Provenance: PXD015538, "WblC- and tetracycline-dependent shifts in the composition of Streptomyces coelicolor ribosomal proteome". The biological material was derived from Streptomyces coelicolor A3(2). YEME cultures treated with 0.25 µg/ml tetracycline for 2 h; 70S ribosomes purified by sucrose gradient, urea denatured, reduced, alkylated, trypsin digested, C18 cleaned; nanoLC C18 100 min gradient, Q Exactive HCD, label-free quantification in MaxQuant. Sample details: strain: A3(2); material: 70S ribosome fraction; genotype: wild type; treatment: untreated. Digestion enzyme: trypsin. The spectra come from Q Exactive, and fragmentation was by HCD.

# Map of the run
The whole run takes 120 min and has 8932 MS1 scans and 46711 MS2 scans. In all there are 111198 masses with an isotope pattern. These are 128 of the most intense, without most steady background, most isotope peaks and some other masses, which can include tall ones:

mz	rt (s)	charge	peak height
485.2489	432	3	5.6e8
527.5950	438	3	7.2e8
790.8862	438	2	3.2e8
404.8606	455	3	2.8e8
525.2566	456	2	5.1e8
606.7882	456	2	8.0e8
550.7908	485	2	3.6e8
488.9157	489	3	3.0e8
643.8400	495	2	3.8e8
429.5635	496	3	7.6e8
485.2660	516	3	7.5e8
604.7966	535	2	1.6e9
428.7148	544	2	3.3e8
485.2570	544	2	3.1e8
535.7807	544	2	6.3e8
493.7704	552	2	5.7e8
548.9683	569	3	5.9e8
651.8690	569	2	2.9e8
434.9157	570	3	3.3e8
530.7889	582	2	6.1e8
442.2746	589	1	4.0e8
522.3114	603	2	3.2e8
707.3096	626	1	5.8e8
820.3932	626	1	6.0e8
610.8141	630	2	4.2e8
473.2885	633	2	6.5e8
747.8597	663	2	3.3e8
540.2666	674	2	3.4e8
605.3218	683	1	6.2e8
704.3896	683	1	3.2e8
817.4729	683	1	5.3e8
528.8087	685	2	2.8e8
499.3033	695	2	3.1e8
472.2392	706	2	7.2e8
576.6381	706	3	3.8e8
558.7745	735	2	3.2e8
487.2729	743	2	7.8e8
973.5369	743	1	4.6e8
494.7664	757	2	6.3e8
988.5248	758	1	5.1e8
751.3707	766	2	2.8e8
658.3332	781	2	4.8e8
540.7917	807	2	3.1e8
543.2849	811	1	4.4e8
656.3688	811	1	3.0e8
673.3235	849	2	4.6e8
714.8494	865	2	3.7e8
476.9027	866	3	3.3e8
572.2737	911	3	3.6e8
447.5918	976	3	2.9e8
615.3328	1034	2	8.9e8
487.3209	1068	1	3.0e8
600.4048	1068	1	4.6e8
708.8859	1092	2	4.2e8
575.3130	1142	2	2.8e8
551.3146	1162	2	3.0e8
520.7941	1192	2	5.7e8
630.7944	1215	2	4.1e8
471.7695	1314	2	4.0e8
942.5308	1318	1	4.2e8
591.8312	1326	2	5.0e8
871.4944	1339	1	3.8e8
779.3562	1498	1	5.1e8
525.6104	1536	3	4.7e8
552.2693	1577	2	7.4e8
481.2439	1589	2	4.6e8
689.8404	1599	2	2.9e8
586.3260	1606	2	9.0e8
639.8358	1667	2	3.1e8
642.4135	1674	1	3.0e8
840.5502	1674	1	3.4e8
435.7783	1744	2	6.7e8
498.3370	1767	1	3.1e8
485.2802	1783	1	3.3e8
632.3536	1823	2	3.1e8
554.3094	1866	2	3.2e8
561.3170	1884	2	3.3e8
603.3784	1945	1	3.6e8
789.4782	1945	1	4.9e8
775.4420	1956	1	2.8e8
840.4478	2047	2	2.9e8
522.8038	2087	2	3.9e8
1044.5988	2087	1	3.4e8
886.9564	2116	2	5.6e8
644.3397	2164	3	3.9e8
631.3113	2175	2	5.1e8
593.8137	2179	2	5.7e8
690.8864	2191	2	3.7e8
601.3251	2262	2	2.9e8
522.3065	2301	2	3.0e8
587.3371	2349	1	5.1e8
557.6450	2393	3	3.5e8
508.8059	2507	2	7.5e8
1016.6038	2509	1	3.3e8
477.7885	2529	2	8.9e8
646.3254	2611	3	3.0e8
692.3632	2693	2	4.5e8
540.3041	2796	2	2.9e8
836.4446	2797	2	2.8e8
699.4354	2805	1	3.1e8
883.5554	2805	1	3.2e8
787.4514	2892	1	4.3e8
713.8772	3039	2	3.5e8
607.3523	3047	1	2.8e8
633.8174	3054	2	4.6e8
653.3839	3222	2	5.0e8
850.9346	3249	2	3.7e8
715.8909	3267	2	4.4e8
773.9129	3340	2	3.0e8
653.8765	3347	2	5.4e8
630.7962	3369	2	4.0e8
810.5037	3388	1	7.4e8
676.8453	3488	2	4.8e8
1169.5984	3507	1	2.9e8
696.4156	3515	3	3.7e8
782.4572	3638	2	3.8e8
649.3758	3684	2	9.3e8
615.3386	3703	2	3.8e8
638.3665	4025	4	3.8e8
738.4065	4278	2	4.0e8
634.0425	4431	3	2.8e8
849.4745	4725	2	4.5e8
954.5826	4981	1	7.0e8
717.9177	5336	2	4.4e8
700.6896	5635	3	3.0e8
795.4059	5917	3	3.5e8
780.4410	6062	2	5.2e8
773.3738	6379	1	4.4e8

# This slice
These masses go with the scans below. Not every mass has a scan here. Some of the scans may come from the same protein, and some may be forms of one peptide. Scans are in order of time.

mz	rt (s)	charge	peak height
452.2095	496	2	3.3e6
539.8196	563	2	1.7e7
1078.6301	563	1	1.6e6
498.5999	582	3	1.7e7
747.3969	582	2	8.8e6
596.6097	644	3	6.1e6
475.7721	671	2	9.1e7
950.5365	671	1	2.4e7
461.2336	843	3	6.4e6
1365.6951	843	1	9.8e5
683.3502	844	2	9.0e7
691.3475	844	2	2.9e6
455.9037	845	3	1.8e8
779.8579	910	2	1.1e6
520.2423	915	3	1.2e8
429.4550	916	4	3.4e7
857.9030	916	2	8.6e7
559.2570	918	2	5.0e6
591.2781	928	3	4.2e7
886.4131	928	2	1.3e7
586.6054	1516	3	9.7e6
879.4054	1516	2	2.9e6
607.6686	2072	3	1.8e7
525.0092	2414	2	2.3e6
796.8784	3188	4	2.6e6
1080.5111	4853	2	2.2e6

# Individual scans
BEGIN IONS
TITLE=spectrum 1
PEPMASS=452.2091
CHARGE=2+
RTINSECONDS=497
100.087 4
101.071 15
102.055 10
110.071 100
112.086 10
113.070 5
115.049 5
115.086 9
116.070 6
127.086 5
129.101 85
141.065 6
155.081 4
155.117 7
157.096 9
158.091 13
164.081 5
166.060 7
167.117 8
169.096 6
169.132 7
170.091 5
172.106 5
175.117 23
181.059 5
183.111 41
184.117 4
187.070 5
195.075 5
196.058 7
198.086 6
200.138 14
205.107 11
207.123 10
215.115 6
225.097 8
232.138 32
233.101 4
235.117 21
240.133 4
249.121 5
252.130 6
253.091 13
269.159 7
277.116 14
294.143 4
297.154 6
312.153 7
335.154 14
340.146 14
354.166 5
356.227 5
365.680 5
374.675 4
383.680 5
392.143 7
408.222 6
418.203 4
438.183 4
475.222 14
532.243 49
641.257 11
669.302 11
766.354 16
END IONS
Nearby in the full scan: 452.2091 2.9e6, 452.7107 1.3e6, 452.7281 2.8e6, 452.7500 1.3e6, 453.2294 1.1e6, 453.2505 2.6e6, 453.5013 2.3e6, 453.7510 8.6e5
Top candidate: HPHGGGEGR
Estimated confidence: 99%
Protein: Large ribosomal subunit protein uL2 (rplB, Q9L0D7)
Marked peaks: 175.117 is y1; 232.138 is y2; 418.203 is y4; 475.222 is y5; 532.243 is y6; 669.302 is y7; 335.154 is y7++; 766.354 is y8; 383.680 is y8++; 235.117 is b2; 158.091 is y1-NH3; 215.115 is y2-NH3; 374.675 is y8-H2O++; 354.166 is b3-H2O; 207.123 is a2; 115.049 is int. GG; 187.070 is int. GE; 102.055 is immonium E; 110.071 is immonium H; 112.086 is immonium R-NH3

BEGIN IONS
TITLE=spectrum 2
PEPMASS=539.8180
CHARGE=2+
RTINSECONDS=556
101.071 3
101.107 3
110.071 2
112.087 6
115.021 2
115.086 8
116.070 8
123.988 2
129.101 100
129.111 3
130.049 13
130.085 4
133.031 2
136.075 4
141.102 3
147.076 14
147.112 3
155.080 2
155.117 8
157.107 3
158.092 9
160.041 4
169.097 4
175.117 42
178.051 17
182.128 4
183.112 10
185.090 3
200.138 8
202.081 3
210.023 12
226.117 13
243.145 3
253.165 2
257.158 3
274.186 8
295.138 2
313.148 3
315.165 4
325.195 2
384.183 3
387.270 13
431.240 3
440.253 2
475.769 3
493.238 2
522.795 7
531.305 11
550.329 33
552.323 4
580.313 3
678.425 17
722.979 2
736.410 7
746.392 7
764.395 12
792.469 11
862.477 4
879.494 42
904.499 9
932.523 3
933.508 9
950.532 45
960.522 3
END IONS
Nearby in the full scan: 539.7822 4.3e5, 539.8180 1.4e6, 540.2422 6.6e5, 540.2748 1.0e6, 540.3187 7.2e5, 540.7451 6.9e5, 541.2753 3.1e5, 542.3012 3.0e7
Top candidate: KASNKYIVR
Estimated confidence: 99%
Protein: Large ribosomal subunit protein uL2 (rplB, Q9L0D7)
Marked peaks: 175.117 is y1; 274.186 is y2; 387.270 is y3; 550.329 is y4; 678.425 is y5; 792.469 is y6; 879.494 is y7; 440.253 is y7++; 950.532 is y8; 475.769 is y8++; 200.138 is b2; 157.107 is y1-H2O; 158.092 is y1-NH3; 257.158 is y2-NH3; 862.477 is y7-NH3; 431.240 is y7-H2O++; 932.523 is y8-H2O; 933.508 is y8-NH3; 182.128 is b2-H2O; 183.112 is b2-NH3; 384.183 is b4-NH3; 101.107 is a1; 531.305 is precursor-NH3++; 202.081 is int. SN; 243.145 is int. NK; 493.238 is int. SNKY; 112.087 is immonium R-NH3; 136.075 is immonium Y

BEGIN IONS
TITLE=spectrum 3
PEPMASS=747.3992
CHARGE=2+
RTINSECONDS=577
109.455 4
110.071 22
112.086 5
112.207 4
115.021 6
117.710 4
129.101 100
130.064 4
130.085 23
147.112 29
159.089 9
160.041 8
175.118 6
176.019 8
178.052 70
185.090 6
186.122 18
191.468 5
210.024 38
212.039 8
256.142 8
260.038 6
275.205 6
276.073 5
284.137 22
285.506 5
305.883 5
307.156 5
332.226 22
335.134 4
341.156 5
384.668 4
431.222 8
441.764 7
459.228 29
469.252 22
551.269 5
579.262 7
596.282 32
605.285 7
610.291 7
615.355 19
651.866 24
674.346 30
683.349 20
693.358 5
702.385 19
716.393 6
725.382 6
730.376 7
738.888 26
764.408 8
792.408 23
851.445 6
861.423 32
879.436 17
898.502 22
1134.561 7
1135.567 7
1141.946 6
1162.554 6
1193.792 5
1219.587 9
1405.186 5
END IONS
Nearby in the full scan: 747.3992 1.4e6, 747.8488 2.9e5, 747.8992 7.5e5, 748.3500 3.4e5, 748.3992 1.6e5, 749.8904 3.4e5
Top candidate: TSGGRHPVSPWGKK
Estimated confidence: 99%
Protein: Large ribosomal subunit protein uL2 (rplB, Q9L0D7)
Marked peaks: 147.112 is y1; 275.205 is y2; 332.226 is y3; 615.355 is y5; 702.385 is y6; 898.502 is y8; 459.228 is b5; 596.282 is b6; 792.408 is b8; 879.436 is b9; 1162.554 is b11; 1219.587 is b12; 610.291 is b12++; 674.346 is b13++; 129.101 is y1-H2O; 130.085 is y1-NH3; 579.262 is b6-NH3; 861.423 is b9-H2O; 431.222 is b9-H2O++; 764.408 is a8; 851.445 is a9; 738.888 is precursor-NH3++; 185.090 is int. SP; 186.122 is int. GK; 256.142 is int. PW-CO; 284.137 is int. PW; 341.156 is int. PWG; 469.252 is int. PWGK; 110.071 is immonium H; 112.086 is immonium R-NH3; 159.089 is immonium W

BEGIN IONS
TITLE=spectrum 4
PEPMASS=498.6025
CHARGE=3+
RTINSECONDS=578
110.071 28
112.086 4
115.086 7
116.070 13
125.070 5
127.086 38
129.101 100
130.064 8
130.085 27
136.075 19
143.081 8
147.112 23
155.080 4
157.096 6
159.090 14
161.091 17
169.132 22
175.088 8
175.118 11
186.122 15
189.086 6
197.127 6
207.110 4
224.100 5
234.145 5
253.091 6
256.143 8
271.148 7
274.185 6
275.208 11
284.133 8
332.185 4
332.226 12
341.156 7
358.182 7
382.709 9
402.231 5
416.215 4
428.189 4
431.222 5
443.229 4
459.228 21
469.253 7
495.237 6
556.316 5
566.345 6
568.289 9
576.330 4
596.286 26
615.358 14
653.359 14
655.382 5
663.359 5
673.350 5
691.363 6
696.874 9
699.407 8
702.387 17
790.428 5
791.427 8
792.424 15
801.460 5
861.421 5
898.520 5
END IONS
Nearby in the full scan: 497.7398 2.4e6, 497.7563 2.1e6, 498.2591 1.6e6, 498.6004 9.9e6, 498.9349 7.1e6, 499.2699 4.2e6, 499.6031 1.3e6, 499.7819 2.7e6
Same neutral mass as scan 3, at another charge and at about the same time. Shared peaks include scan 3's b5, b6, y1, y2, y3, y5 and y6.
Top candidate: TSGGRHPVSPWGKK
Estimated confidence: 99%
Protein: Large ribosomal subunit protein uL2 (rplB, Q9L0D7)
Marked peaks: 147.112 is y1; 275.208 is y2; 332.226 is y3; 615.358 is y5; 702.387 is y6; 801.460 is y7; 653.359 is y12++; 696.874 is y13++; 189.086 is b2; 459.228 is b5; 596.286 is b6; 129.101 is y1-H2O; 130.085 is y1-NH3; 861.421 is b9-H2O; 431.222 is b9-H2O++; 161.091 is a2; 568.289 is a6; 271.148 is int. GGR; 341.156 is int. PWG; 358.182 is int. SGGR; 428.189 is int. SPWG; 469.253 is int. PWGK; 110.071 is immonium H; 112.086 is immonium R-NH3; 159.090 is immonium W

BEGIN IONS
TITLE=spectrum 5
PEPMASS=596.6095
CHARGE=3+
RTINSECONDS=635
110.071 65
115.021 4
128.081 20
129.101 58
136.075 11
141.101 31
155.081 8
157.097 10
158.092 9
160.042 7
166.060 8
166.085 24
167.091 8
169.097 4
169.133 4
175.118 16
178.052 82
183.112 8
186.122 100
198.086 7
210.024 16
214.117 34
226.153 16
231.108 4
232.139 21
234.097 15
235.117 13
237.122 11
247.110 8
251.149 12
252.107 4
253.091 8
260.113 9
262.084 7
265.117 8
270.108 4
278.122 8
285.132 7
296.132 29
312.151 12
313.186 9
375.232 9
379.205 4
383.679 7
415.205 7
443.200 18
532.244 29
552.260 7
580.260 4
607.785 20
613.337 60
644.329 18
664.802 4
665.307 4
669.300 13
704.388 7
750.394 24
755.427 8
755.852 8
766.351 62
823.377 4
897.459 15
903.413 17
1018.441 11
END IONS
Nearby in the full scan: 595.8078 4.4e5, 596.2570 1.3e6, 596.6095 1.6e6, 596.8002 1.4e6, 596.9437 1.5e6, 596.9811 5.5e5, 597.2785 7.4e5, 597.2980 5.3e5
Relative to scan 1, this peptide measures about 884.40 Da heavier. Shared peaks include that scan's y1, y2, y6, y7, y8 and y8++.
Top candidate: (cam)-GVVM(ox)NPVDHPHGGGEGR
Estimated confidence: 70%
Protein: Large ribosomal subunit protein uL2 (rplB, Q9L0D7), if the peptide is right
Marked peaks: 175.118 is y1; 232.139 is y2; 532.244 is y6; 669.300 is y7; 766.351 is y8; 383.679 is y8++; 903.413 is y9; 1018.441 is y10; 607.785 is y12++; 664.802 is y13++; 214.117 is b2; 313.186 is b3; 158.092 is y1-NH3; 443.200 is y9-H2O++; 186.122 is a2; 252.107 is int. HGG; 312.151 is int. PVD; 110.071 is immonium H; 665.307 is y13++ 13C

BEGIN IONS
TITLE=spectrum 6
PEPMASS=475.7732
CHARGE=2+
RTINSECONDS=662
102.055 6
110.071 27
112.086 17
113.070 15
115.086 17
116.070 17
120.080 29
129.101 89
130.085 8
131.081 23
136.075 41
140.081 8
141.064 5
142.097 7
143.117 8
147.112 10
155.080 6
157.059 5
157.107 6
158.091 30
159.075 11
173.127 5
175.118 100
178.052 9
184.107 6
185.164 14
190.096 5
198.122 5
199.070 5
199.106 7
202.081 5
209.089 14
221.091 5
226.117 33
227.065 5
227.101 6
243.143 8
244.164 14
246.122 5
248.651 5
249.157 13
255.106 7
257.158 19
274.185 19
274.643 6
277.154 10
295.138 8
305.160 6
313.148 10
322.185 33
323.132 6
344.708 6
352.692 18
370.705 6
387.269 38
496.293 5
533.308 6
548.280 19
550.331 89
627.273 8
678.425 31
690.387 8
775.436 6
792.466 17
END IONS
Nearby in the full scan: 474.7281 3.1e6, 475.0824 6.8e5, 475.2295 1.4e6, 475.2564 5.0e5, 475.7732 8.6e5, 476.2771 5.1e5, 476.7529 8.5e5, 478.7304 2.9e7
Against scan 2, the neutral mass is about 128.09 Da lighter. Recurring here: scan 2's y1, y2, y3, y4, y5 and y6.
Top candidate: ASNKYIVR
Estimated confidence: 99%
Protein: Large ribosomal subunit protein uL2 (rplB, Q9L0D7)
Marked peaks: 175.118 is y1; 274.185 is y2; 387.269 is y3; 550.331 is y4; 678.425 is y5; 792.466 is y6; 159.075 is b2; 157.107 is y1-H2O; 158.091 is y1-NH3; 257.158 is y2-NH3; 533.308 is y4-NH3; 775.436 is y6-NH3; 141.064 is b2-H2O; 255.106 is b3-H2O; 131.081 is a2; 202.081 is int. SN; 243.143 is int. NK; 249.157 is int. YI-CO; 277.154 is int. YI; 112.086 is immonium R-NH3; 136.075 is immonium Y

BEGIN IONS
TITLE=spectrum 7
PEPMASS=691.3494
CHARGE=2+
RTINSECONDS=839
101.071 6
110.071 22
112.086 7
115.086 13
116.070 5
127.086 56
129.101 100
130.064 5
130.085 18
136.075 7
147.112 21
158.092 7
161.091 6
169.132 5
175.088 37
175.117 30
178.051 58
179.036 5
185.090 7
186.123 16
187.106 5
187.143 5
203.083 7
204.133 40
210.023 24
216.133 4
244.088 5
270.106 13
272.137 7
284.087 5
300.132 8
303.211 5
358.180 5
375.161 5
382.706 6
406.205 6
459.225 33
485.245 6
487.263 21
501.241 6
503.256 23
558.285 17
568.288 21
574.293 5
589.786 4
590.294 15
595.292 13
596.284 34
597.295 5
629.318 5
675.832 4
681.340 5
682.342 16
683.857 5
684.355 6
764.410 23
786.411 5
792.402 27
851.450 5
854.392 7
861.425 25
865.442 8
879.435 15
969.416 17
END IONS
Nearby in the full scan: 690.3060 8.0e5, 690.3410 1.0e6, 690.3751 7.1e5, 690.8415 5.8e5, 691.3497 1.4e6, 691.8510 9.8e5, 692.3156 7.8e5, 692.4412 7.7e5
Compared with scan 3, this peptide measures about 112.10 Da lighter. The peaks in common include scan 3's b5, b6, b8, b9 and y1. Moved by the same mass: scan 3's y5 to 503.256 (y4 here), y6 to 590.294 (y5 here), y8 to 786.411 (y7 here).
Top candidate: TSGGRHPVSPW(ox)GK
Estimated confidence: 75%
Protein: Large ribosomal subunit protein uL2 (rplB, Q9L0D7), if the peptide is right
Marked peaks: 147.112 is y1; 204.133 is y2; 406.205 is y3; 503.256 is y4; 590.294 is y5; 786.411 is y7; 459.225 is b5; 596.284 is b6; 792.402 is b8; 879.435 is b9; 589.786 is b11++; 129.101 is y1-H2O; 130.085 is y1-NH3; 186.123 is y2-H2O; 187.106 is y2-NH3; 485.245 is y4-H2O; 861.425 is b9-H2O; 161.091 is a2; 568.288 is a6; 764.410 is a8; 682.342 is precursor-H2O++; 358.180 is int. SGGR; 110.071 is immonium H; 112.086 is immonium R-NH3

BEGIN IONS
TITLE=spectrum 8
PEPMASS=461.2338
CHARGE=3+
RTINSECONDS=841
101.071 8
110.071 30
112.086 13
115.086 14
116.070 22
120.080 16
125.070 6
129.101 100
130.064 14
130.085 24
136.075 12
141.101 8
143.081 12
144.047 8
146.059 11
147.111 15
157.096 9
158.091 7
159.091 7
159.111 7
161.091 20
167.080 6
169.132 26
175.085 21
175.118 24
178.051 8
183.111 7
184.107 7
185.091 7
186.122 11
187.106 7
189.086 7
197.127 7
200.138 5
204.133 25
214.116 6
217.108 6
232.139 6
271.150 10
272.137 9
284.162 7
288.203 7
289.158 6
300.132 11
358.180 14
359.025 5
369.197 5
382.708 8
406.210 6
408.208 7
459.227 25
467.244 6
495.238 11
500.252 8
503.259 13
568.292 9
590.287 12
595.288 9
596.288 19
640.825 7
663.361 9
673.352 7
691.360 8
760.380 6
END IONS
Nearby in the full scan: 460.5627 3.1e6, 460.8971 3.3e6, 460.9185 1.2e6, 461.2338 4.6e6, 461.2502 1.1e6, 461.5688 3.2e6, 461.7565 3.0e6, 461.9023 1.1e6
Against scan 3, the neutral mass is about 112.10 Da lighter. Shared peaks include that scan's b5, b6 and y1. Moved by the same mass: that scan's y5 to 503.259 (y4 here), y6 to 590.287 (y5 here).
Top candidate: TSGGRHPVSPW(ox)GK
Estimated confidence: 70%
Protein: Large ribosomal subunit protein uL2 (rplB, Q9L0D7), if the peptide is right
Marked peaks: 147.111 is y1; 204.133 is y2; 406.210 is y3; 503.259 is y4; 590.287 is y5; 640.825 is y12++; 189.086 is b2; 459.227 is b5; 596.288 is b6; 129.101 is y1-H2O; 130.085 is y1-NH3; 186.122 is y2-H2O; 187.106 is y2-NH3; 161.091 is a2; 568.292 is a6; 271.150 is int. GGR; 358.180 is int. SGGR; 408.208 is int. GGRH; 110.071 is immonium H; 112.086 is immonium R-NH3; 159.091 is immonium W

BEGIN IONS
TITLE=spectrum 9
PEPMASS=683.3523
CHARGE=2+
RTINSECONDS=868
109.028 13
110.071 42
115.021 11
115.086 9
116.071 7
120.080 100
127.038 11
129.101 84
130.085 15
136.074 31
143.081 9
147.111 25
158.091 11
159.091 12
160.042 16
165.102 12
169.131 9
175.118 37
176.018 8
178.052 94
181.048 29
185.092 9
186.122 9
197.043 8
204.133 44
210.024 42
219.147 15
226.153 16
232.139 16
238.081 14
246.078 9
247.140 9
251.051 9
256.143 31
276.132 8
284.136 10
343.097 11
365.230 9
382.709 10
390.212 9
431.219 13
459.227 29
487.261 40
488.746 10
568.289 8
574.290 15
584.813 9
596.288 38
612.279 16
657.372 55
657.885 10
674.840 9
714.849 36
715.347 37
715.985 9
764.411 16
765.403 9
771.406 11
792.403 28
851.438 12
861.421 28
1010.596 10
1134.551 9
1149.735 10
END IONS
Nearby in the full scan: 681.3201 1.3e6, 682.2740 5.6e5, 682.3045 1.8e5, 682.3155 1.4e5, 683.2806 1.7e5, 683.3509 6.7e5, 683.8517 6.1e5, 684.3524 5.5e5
Compared with scan 3, the neutral mass is about 128.09 Da lighter. The peaks in common include that scan's b5, b6, b8 and y1. Shifted by that mass: scan 3's y3 to 204.133 (y2 here), y5 to 487.261 (y4 here), y6 to 574.290 (y5 here).
Top candidate: TSGGRHPVSPWGK
Estimated confidence: 99%
Protein: Large ribosomal subunit protein uL2 (rplB, Q9L0D7)
Marked peaks: 147.111 is y1; 204.133 is y2; 390.212 is y3; 487.261 is y4; 574.290 is y5; 459.227 is b5; 596.288 is b6; 792.403 is b8; 488.746 is b10++; 129.101 is y1-H2O; 130.085 is y1-NH3; 186.122 is y2-H2O; 861.421 is b9-H2O; 431.219 is b9-H2O++; 568.289 is a6; 764.411 is a8; 674.840 is precursor-NH3++; 110.071 is immonium H; 159.091 is immonium W

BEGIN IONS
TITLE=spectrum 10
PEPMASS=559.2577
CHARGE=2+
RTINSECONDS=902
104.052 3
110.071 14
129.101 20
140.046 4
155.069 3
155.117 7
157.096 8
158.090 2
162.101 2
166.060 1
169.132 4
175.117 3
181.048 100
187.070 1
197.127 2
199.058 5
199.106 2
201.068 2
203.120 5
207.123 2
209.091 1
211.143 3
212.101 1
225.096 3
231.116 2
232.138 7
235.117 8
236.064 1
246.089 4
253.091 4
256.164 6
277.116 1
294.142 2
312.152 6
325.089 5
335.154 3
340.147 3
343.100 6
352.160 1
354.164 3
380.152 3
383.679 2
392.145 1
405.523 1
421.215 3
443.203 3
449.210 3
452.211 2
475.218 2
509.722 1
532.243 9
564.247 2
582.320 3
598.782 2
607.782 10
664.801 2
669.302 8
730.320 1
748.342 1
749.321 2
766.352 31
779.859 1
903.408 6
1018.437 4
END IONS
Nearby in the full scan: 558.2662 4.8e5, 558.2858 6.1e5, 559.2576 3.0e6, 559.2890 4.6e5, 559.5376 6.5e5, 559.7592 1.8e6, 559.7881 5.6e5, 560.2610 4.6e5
Relative to scan 1, the neutral mass is about 214.10 Da heavier. Shared peaks include that scan's y1, y2, y5, y6, y7, y7++, y8 and y8++. Shifted by that mass: scan 1's b2 to 449.210 (b4 here).
Top candidate: VDHPHGGGEGR
Estimated confidence: 99%
Protein: Large ribosomal subunit protein uL2 (rplB, Q9L0D7)
Marked peaks: 175.117 is y1; 232.138 is y2; 475.218 is y5; 532.243 is y6; 669.302 is y7; 335.154 is y7++; 766.352 is y8; 383.679 is y8++; 903.408 is y9; 452.211 is y9++; 1018.437 is y10; 509.722 is y10++; 352.160 is b3; 449.210 is b4; 158.090 is y1-NH3; 748.342 is y8-H2O; 749.321 is y8-NH3; 443.203 is y9-H2O++; 421.215 is a4; 110.071 is immonium H

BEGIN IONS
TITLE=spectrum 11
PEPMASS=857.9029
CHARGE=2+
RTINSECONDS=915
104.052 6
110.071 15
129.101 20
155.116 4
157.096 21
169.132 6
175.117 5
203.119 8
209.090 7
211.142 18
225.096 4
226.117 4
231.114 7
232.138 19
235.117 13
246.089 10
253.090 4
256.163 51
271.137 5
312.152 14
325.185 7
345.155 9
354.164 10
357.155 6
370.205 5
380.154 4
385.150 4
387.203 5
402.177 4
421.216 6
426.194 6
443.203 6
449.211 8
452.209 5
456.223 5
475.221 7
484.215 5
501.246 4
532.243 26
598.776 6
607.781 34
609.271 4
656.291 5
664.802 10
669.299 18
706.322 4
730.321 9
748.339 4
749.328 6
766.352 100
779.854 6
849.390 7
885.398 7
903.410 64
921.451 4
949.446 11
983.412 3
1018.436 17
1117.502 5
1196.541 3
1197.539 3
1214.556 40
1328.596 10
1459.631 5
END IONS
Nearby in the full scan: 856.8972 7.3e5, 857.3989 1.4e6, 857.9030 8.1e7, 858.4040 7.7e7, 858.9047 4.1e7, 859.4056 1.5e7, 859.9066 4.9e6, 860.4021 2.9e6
Compared with scan 10, this peptide measures about 597.29 Da heavier. Recurring here: scan 10's y2, y5, y6, y7, y8, y9, y9++ and y10. Moved by the same mass: scan 10's b3 to 949.446 (b9 here).
Top candidate: GVVMNPVDHPHGGGEGR
Estimated confidence: 99%
Protein: Large ribosomal subunit protein uL2 (rplB, Q9L0D7)
Marked peaks: 175.117 is y1; 232.138 is y2; 475.221 is y5; 532.243 is y6; 669.299 is y7; 766.352 is y8; 903.410 is y9; 452.209 is y9++; 1018.436 is y10; 1117.502 is y11; 1214.556 is y12; 607.781 is y12++; 1328.596 is y13; 664.802 is y13++; 1459.631 is y14; 730.321 is y14++; 779.854 is y15++; 157.096 is b2; 256.163 is b3; 387.203 is b4; 501.246 is b5; 949.446 is b9; 748.339 is y8-H2O; 749.328 is y8-NH3; 885.398 is y9-H2O; 443.203 is y9-H2O++; 1196.541 is y12-H2O; 1197.539 is y12-NH3; 598.776 is y12-H2O++; 656.291 is y13-NH3++; 484.215 is b5-NH3; 129.101 is a2; 921.451 is a9; 849.390 is precursor-NH3++; 203.119 is int. VM-CO; 225.096 is int. DH-CO; 231.114 is int. VM; 235.117 is int. HP; 246.089 is int. MN; 253.090 is int. DH; 312.152 is int. PVD; 345.155 is int. VMN; 426.194 is int. NPVD; 449.211 is int. PVDH; 104.052 is immonium M; 110.071 is immonium H

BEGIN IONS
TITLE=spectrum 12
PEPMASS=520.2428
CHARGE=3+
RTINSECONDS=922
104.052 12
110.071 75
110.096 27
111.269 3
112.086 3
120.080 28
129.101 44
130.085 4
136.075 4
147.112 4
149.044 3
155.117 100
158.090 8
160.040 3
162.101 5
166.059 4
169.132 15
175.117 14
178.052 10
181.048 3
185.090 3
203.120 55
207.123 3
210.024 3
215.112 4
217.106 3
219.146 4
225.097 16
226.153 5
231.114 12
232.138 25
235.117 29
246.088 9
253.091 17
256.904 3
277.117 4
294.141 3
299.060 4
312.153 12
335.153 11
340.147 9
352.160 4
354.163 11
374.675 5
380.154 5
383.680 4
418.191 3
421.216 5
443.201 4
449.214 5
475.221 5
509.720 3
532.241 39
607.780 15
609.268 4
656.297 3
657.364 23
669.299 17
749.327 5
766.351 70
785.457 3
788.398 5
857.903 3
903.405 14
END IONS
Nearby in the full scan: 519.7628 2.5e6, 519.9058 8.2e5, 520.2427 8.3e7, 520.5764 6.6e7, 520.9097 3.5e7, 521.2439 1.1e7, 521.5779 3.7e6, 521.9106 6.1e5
Compared with scan 11, the neutral mass is about 156.08 Da lighter. The two peak together, so the shorter may have broken off the longer in the ion source. Recurring here: that scan's y1, y2, y5, y6, y7, y8, y9 and y12++. Shifted by that mass: that scan's b4 to 231.114 (b2 here).
Top candidate: VMNPVDHPHGGGEGR
Estimated confidence: 99%
Protein: Large ribosomal subunit protein uL2 (rplB, Q9L0D7)
Marked peaks: 175.117 is y1; 232.138 is y2; 475.221 is y5; 532.241 is y6; 669.299 is y7; 335.153 is y7++; 766.351 is y8; 383.680 is y8++; 903.405 is y9; 509.720 is y10++; 607.780 is y12++; 231.114 is b2; 656.297 is b6; 158.090 is y1-NH3; 215.112 is y2-NH3; 749.327 is y8-NH3; 374.675 is y8-H2O++; 443.201 is y9-H2O++; 203.120 is a2; 207.123 is int. HP-CO; 225.097 is int. DH-CO; 235.117 is int. HP; 246.088 is int. MN; 253.091 is int. DH; 312.153 is int. PVD; 352.160 is int. VDH; 104.052 is immonium M; 110.071 is immonium H; 112.086 is immonium R-NH3

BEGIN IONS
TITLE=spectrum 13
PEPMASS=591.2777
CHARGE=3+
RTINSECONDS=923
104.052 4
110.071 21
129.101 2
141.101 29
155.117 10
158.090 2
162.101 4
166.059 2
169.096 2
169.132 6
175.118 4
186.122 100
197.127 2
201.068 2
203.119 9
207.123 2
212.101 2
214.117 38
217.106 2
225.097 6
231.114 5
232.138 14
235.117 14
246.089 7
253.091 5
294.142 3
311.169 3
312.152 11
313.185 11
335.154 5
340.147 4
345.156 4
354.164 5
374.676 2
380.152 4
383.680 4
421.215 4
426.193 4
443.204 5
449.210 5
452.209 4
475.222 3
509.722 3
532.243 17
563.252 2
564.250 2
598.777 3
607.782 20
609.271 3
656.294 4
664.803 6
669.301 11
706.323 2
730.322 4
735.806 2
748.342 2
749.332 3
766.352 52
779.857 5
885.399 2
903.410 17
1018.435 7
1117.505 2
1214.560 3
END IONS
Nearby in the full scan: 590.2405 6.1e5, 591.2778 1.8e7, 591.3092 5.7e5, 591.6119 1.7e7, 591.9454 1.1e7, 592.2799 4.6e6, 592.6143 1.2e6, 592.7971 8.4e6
Compared with scan 11, this peptide measures about 57.02 Da heavier. Shared peaks include that scan's y9++, y10, y11, y12, y12++, y13++, y14++ and y15++. Shifted by that mass: scan 11's b2 to 214.117, b3 to 313.185.
Top candidate: (cam)-GVVMNPVDHPHGGGEGR
Estimated confidence: 75%
Protein: Large ribosomal subunit protein uL2 (rplB, Q9L0D7), if the peptide is right
Marked peaks: 175.118 is y1; 232.138 is y2; 475.222 is y5; 532.243 is y6; 669.301 is y7; 335.154 is y7++; 766.352 is y8; 383.680 is y8++; 903.410 is y9; 452.209 is y9++; 1018.435 is y10; 509.722 is y10++; 1117.505 is y11; 1214.560 is y12; 607.782 is y12++; 664.803 is y13++; 730.322 is y14++; 779.857 is y15++; 214.117 is b2; 313.185 is b3; 706.323 is b14++; 158.090 is y1-NH3; 748.342 is y8-H2O; 749.332 is y8-NH3; 374.676 is y8-H2O++; 885.399 is y9-H2O; 443.204 is y9-H2O++; 598.777 is y12-H2O++; 656.294 is y13-NH3++; 186.122 is a2; 169.132 is int. PV-CO; 197.127 is int. PV; 203.119 is int. VM-CO; 207.123 is int. HP-CO; 212.101 is int. NP; 225.097 is int. DH-CO; 231.114 is int. VM; 235.117 is int. HP; 246.089 is int. MN; 253.091 is int. DH; 311.169 is int. NPV; 312.152 is int. PVD; 345.156 is int. VMN; 426.193 is int. NPVD; 449.210 is int. PVDH; 104.052 is immonium M; 110.071 is immonium H

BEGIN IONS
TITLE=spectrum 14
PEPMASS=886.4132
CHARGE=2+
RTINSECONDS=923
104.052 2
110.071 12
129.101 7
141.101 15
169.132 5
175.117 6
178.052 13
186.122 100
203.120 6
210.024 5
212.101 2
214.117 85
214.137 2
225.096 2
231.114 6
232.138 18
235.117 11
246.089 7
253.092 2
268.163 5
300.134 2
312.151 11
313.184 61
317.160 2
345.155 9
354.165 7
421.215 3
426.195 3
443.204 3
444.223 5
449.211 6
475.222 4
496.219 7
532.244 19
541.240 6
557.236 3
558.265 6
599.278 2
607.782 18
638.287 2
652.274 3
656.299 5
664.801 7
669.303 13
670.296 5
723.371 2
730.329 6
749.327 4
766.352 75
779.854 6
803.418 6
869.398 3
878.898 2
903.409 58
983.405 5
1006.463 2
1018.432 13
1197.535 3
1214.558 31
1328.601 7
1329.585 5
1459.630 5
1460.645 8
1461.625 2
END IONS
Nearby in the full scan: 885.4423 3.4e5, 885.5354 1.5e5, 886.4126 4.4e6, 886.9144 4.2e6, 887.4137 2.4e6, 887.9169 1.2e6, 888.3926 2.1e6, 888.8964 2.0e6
Against scan 11, this peptide measures about 57.02 Da heavier. The peaks in common include scan 11's y10, y12, y12++, y13, y13++, y14, y14++ and y15++. Moved by the same mass: scan 11's b2 to 214.117, b3 to 313.184, b4 to 444.223, b5 to 558.265, b9 to 1006.463.
Top candidate: (cam)-GVVMNPVDHPHGGGEGR
Estimated confidence: 65%
Protein: Large ribosomal subunit protein uL2 (rplB, Q9L0D7), if the peptide is right
Marked peaks: 175.117 is y1; 232.138 is y2; 475.222 is y5; 532.244 is y6; 669.303 is y7; 766.352 is y8; 903.409 is y9; 1018.432 is y10; 1214.558 is y12; 607.782 is y12++; 1328.601 is y13; 664.801 is y13++; 1459.630 is y14; 730.329 is y14++; 779.854 is y15++; 214.117 is b2; 313.184 is b3; 444.223 is b4; 558.265 is b5; 1006.463 is b9; 652.274 is y7-NH3; 749.327 is y8-NH3; 443.204 is y9-H2O++; 1197.535 is y12-NH3; 541.240 is b5-NH3; 638.287 is b6-NH3; 186.122 is a2; 203.120 is int. VM-CO; 212.101 is int. NP; 225.096 is int. DH-CO; 231.114 is int. VM; 235.117 is int. HP; 246.089 is int. MN; 253.092 is int. DH; 312.151 is int. PVD; 345.155 is int. VMN; 426.195 is int. NPVD; 449.211 is int. PVDH; 104.052 is immonium M; 110.071 is immonium H; 1460.645 is y14 13C

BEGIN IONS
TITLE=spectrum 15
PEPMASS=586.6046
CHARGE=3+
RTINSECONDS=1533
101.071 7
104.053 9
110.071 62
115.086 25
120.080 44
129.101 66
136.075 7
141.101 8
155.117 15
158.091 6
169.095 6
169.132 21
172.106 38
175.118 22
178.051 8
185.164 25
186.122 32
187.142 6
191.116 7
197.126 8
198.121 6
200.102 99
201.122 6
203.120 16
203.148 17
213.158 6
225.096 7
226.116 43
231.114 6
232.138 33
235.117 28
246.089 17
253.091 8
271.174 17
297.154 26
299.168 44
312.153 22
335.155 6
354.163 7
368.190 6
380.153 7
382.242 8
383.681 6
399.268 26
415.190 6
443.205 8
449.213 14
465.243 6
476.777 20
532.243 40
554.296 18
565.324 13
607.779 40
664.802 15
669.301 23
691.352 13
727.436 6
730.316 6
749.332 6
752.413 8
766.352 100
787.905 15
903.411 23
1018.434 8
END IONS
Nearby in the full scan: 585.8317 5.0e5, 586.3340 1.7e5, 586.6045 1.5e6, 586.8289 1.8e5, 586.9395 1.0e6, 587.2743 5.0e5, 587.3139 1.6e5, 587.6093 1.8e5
Against scan 11, this peptide measures about 43.00 Da heavier. Recurring here: that scan's y6, y7, y8, y9, y10, y12++, y13++ and y14++. Shifted by that mass: that scan's b2 to 200.102, b3 to 299.168.
Top candidate: (carb)-GVVMNPVDHPHGGGEGR
Estimated confidence: 85%
Protein: Large ribosomal subunit protein uL2 (rplB, Q9L0D7)
Marked peaks: 175.118 is y1; 232.138 is y2; 532.243 is y6; 669.301 is y7; 335.155 is y7++; 766.352 is y8; 383.681 is y8++; 903.411 is y9; 1018.434 is y10; 607.779 is y12++; 664.802 is y13++; 730.316 is y14++; 200.102 is b2; 299.168 is b3; 158.091 is y1-NH3; 749.332 is y8-NH3; 443.205 is y9-H2O++; 172.106 is a2; 271.174 is a3; 169.132 is int. PV-CO; 197.126 is int. PV; 203.120 is int. VM-CO; 225.096 is int. DH-CO; 231.114 is int. VM; 235.117 is int. HP; 246.089 is int. MN; 253.091 is int. DH; 312.153 is int. PVD; 449.213 is int. PVDH; 104.053 is immonium M; 110.071 is immonium H

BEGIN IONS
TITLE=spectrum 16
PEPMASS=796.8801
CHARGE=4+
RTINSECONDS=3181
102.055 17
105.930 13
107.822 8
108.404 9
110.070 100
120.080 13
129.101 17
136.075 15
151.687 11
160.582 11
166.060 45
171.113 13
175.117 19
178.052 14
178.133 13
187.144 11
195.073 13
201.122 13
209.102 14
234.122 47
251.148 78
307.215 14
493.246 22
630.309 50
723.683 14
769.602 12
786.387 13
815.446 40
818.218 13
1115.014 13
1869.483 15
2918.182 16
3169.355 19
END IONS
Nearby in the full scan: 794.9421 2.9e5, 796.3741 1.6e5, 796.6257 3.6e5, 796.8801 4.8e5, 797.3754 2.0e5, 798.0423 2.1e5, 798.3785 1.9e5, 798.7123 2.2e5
Top candidate: no confident match

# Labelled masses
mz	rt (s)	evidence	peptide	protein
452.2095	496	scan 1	HPHGGGEGR	rplB
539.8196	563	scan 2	KASNKYIVR	rplB
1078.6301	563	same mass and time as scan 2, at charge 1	KASNKYIVR	rplB
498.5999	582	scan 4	TSGGRHPVSPWGKK	rplB
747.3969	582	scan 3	TSGGRHPVSPWGKK	rplB
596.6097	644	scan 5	(cam)-GVVM(ox)NPVDHPHGGGEGR (uncertain)	rplB, if the peptide is right
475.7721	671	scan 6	ASNKYIVR	rplB
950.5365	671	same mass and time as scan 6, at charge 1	ASNKYIVR	rplB
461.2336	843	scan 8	TSGGRHPVSPW(ox)GK (uncertain)	rplB, if the peptide is right
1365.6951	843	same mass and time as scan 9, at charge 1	TSGGRHPVSPWGK	rplB
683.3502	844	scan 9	TSGGRHPVSPWGK	rplB
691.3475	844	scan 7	TSGGRHPVSPW(ox)GK (uncertain)	rplB, if the peptide is right
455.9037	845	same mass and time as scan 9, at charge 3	TSGGRHPVSPWGK	rplB
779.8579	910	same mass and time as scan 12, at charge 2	VMNPVDHPHGGGEGR	rplB
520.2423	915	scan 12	VMNPVDHPHGGGEGR	rplB
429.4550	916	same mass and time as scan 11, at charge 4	GVVMNPVDHPHGGGEGR	rplB
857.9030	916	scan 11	GVVMNPVDHPHGGGEGR	rplB
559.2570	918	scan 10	VDHPHGGGEGR	rplB
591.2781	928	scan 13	(cam)-GVVMNPVDHPHGGGEGR (uncertain)	rplB, if the peptide is right
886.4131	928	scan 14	(cam)-GVVMNPVDHPHGGGEGR (uncertain)	rplB, if the peptide is right
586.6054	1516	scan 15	(carb)-GVVMNPVDHPHGGGEGR	rplB
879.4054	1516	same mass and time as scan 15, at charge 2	(carb)-GVVMNPVDHPHGGGEGR	rplB
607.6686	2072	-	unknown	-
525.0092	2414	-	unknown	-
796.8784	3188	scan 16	unknown	-
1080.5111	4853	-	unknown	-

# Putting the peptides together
- Scans 1, 2, 3, 4, 6, 9, 10, 11, 12 and 15: 8 peptides of Large ribosomal subunit protein uL2 (rplB, Q9L0D7). These scans cover residues 223-253 and 262-270 of its 278 residues. Scans 5, 7, 8, 13 and 14 may belong here too.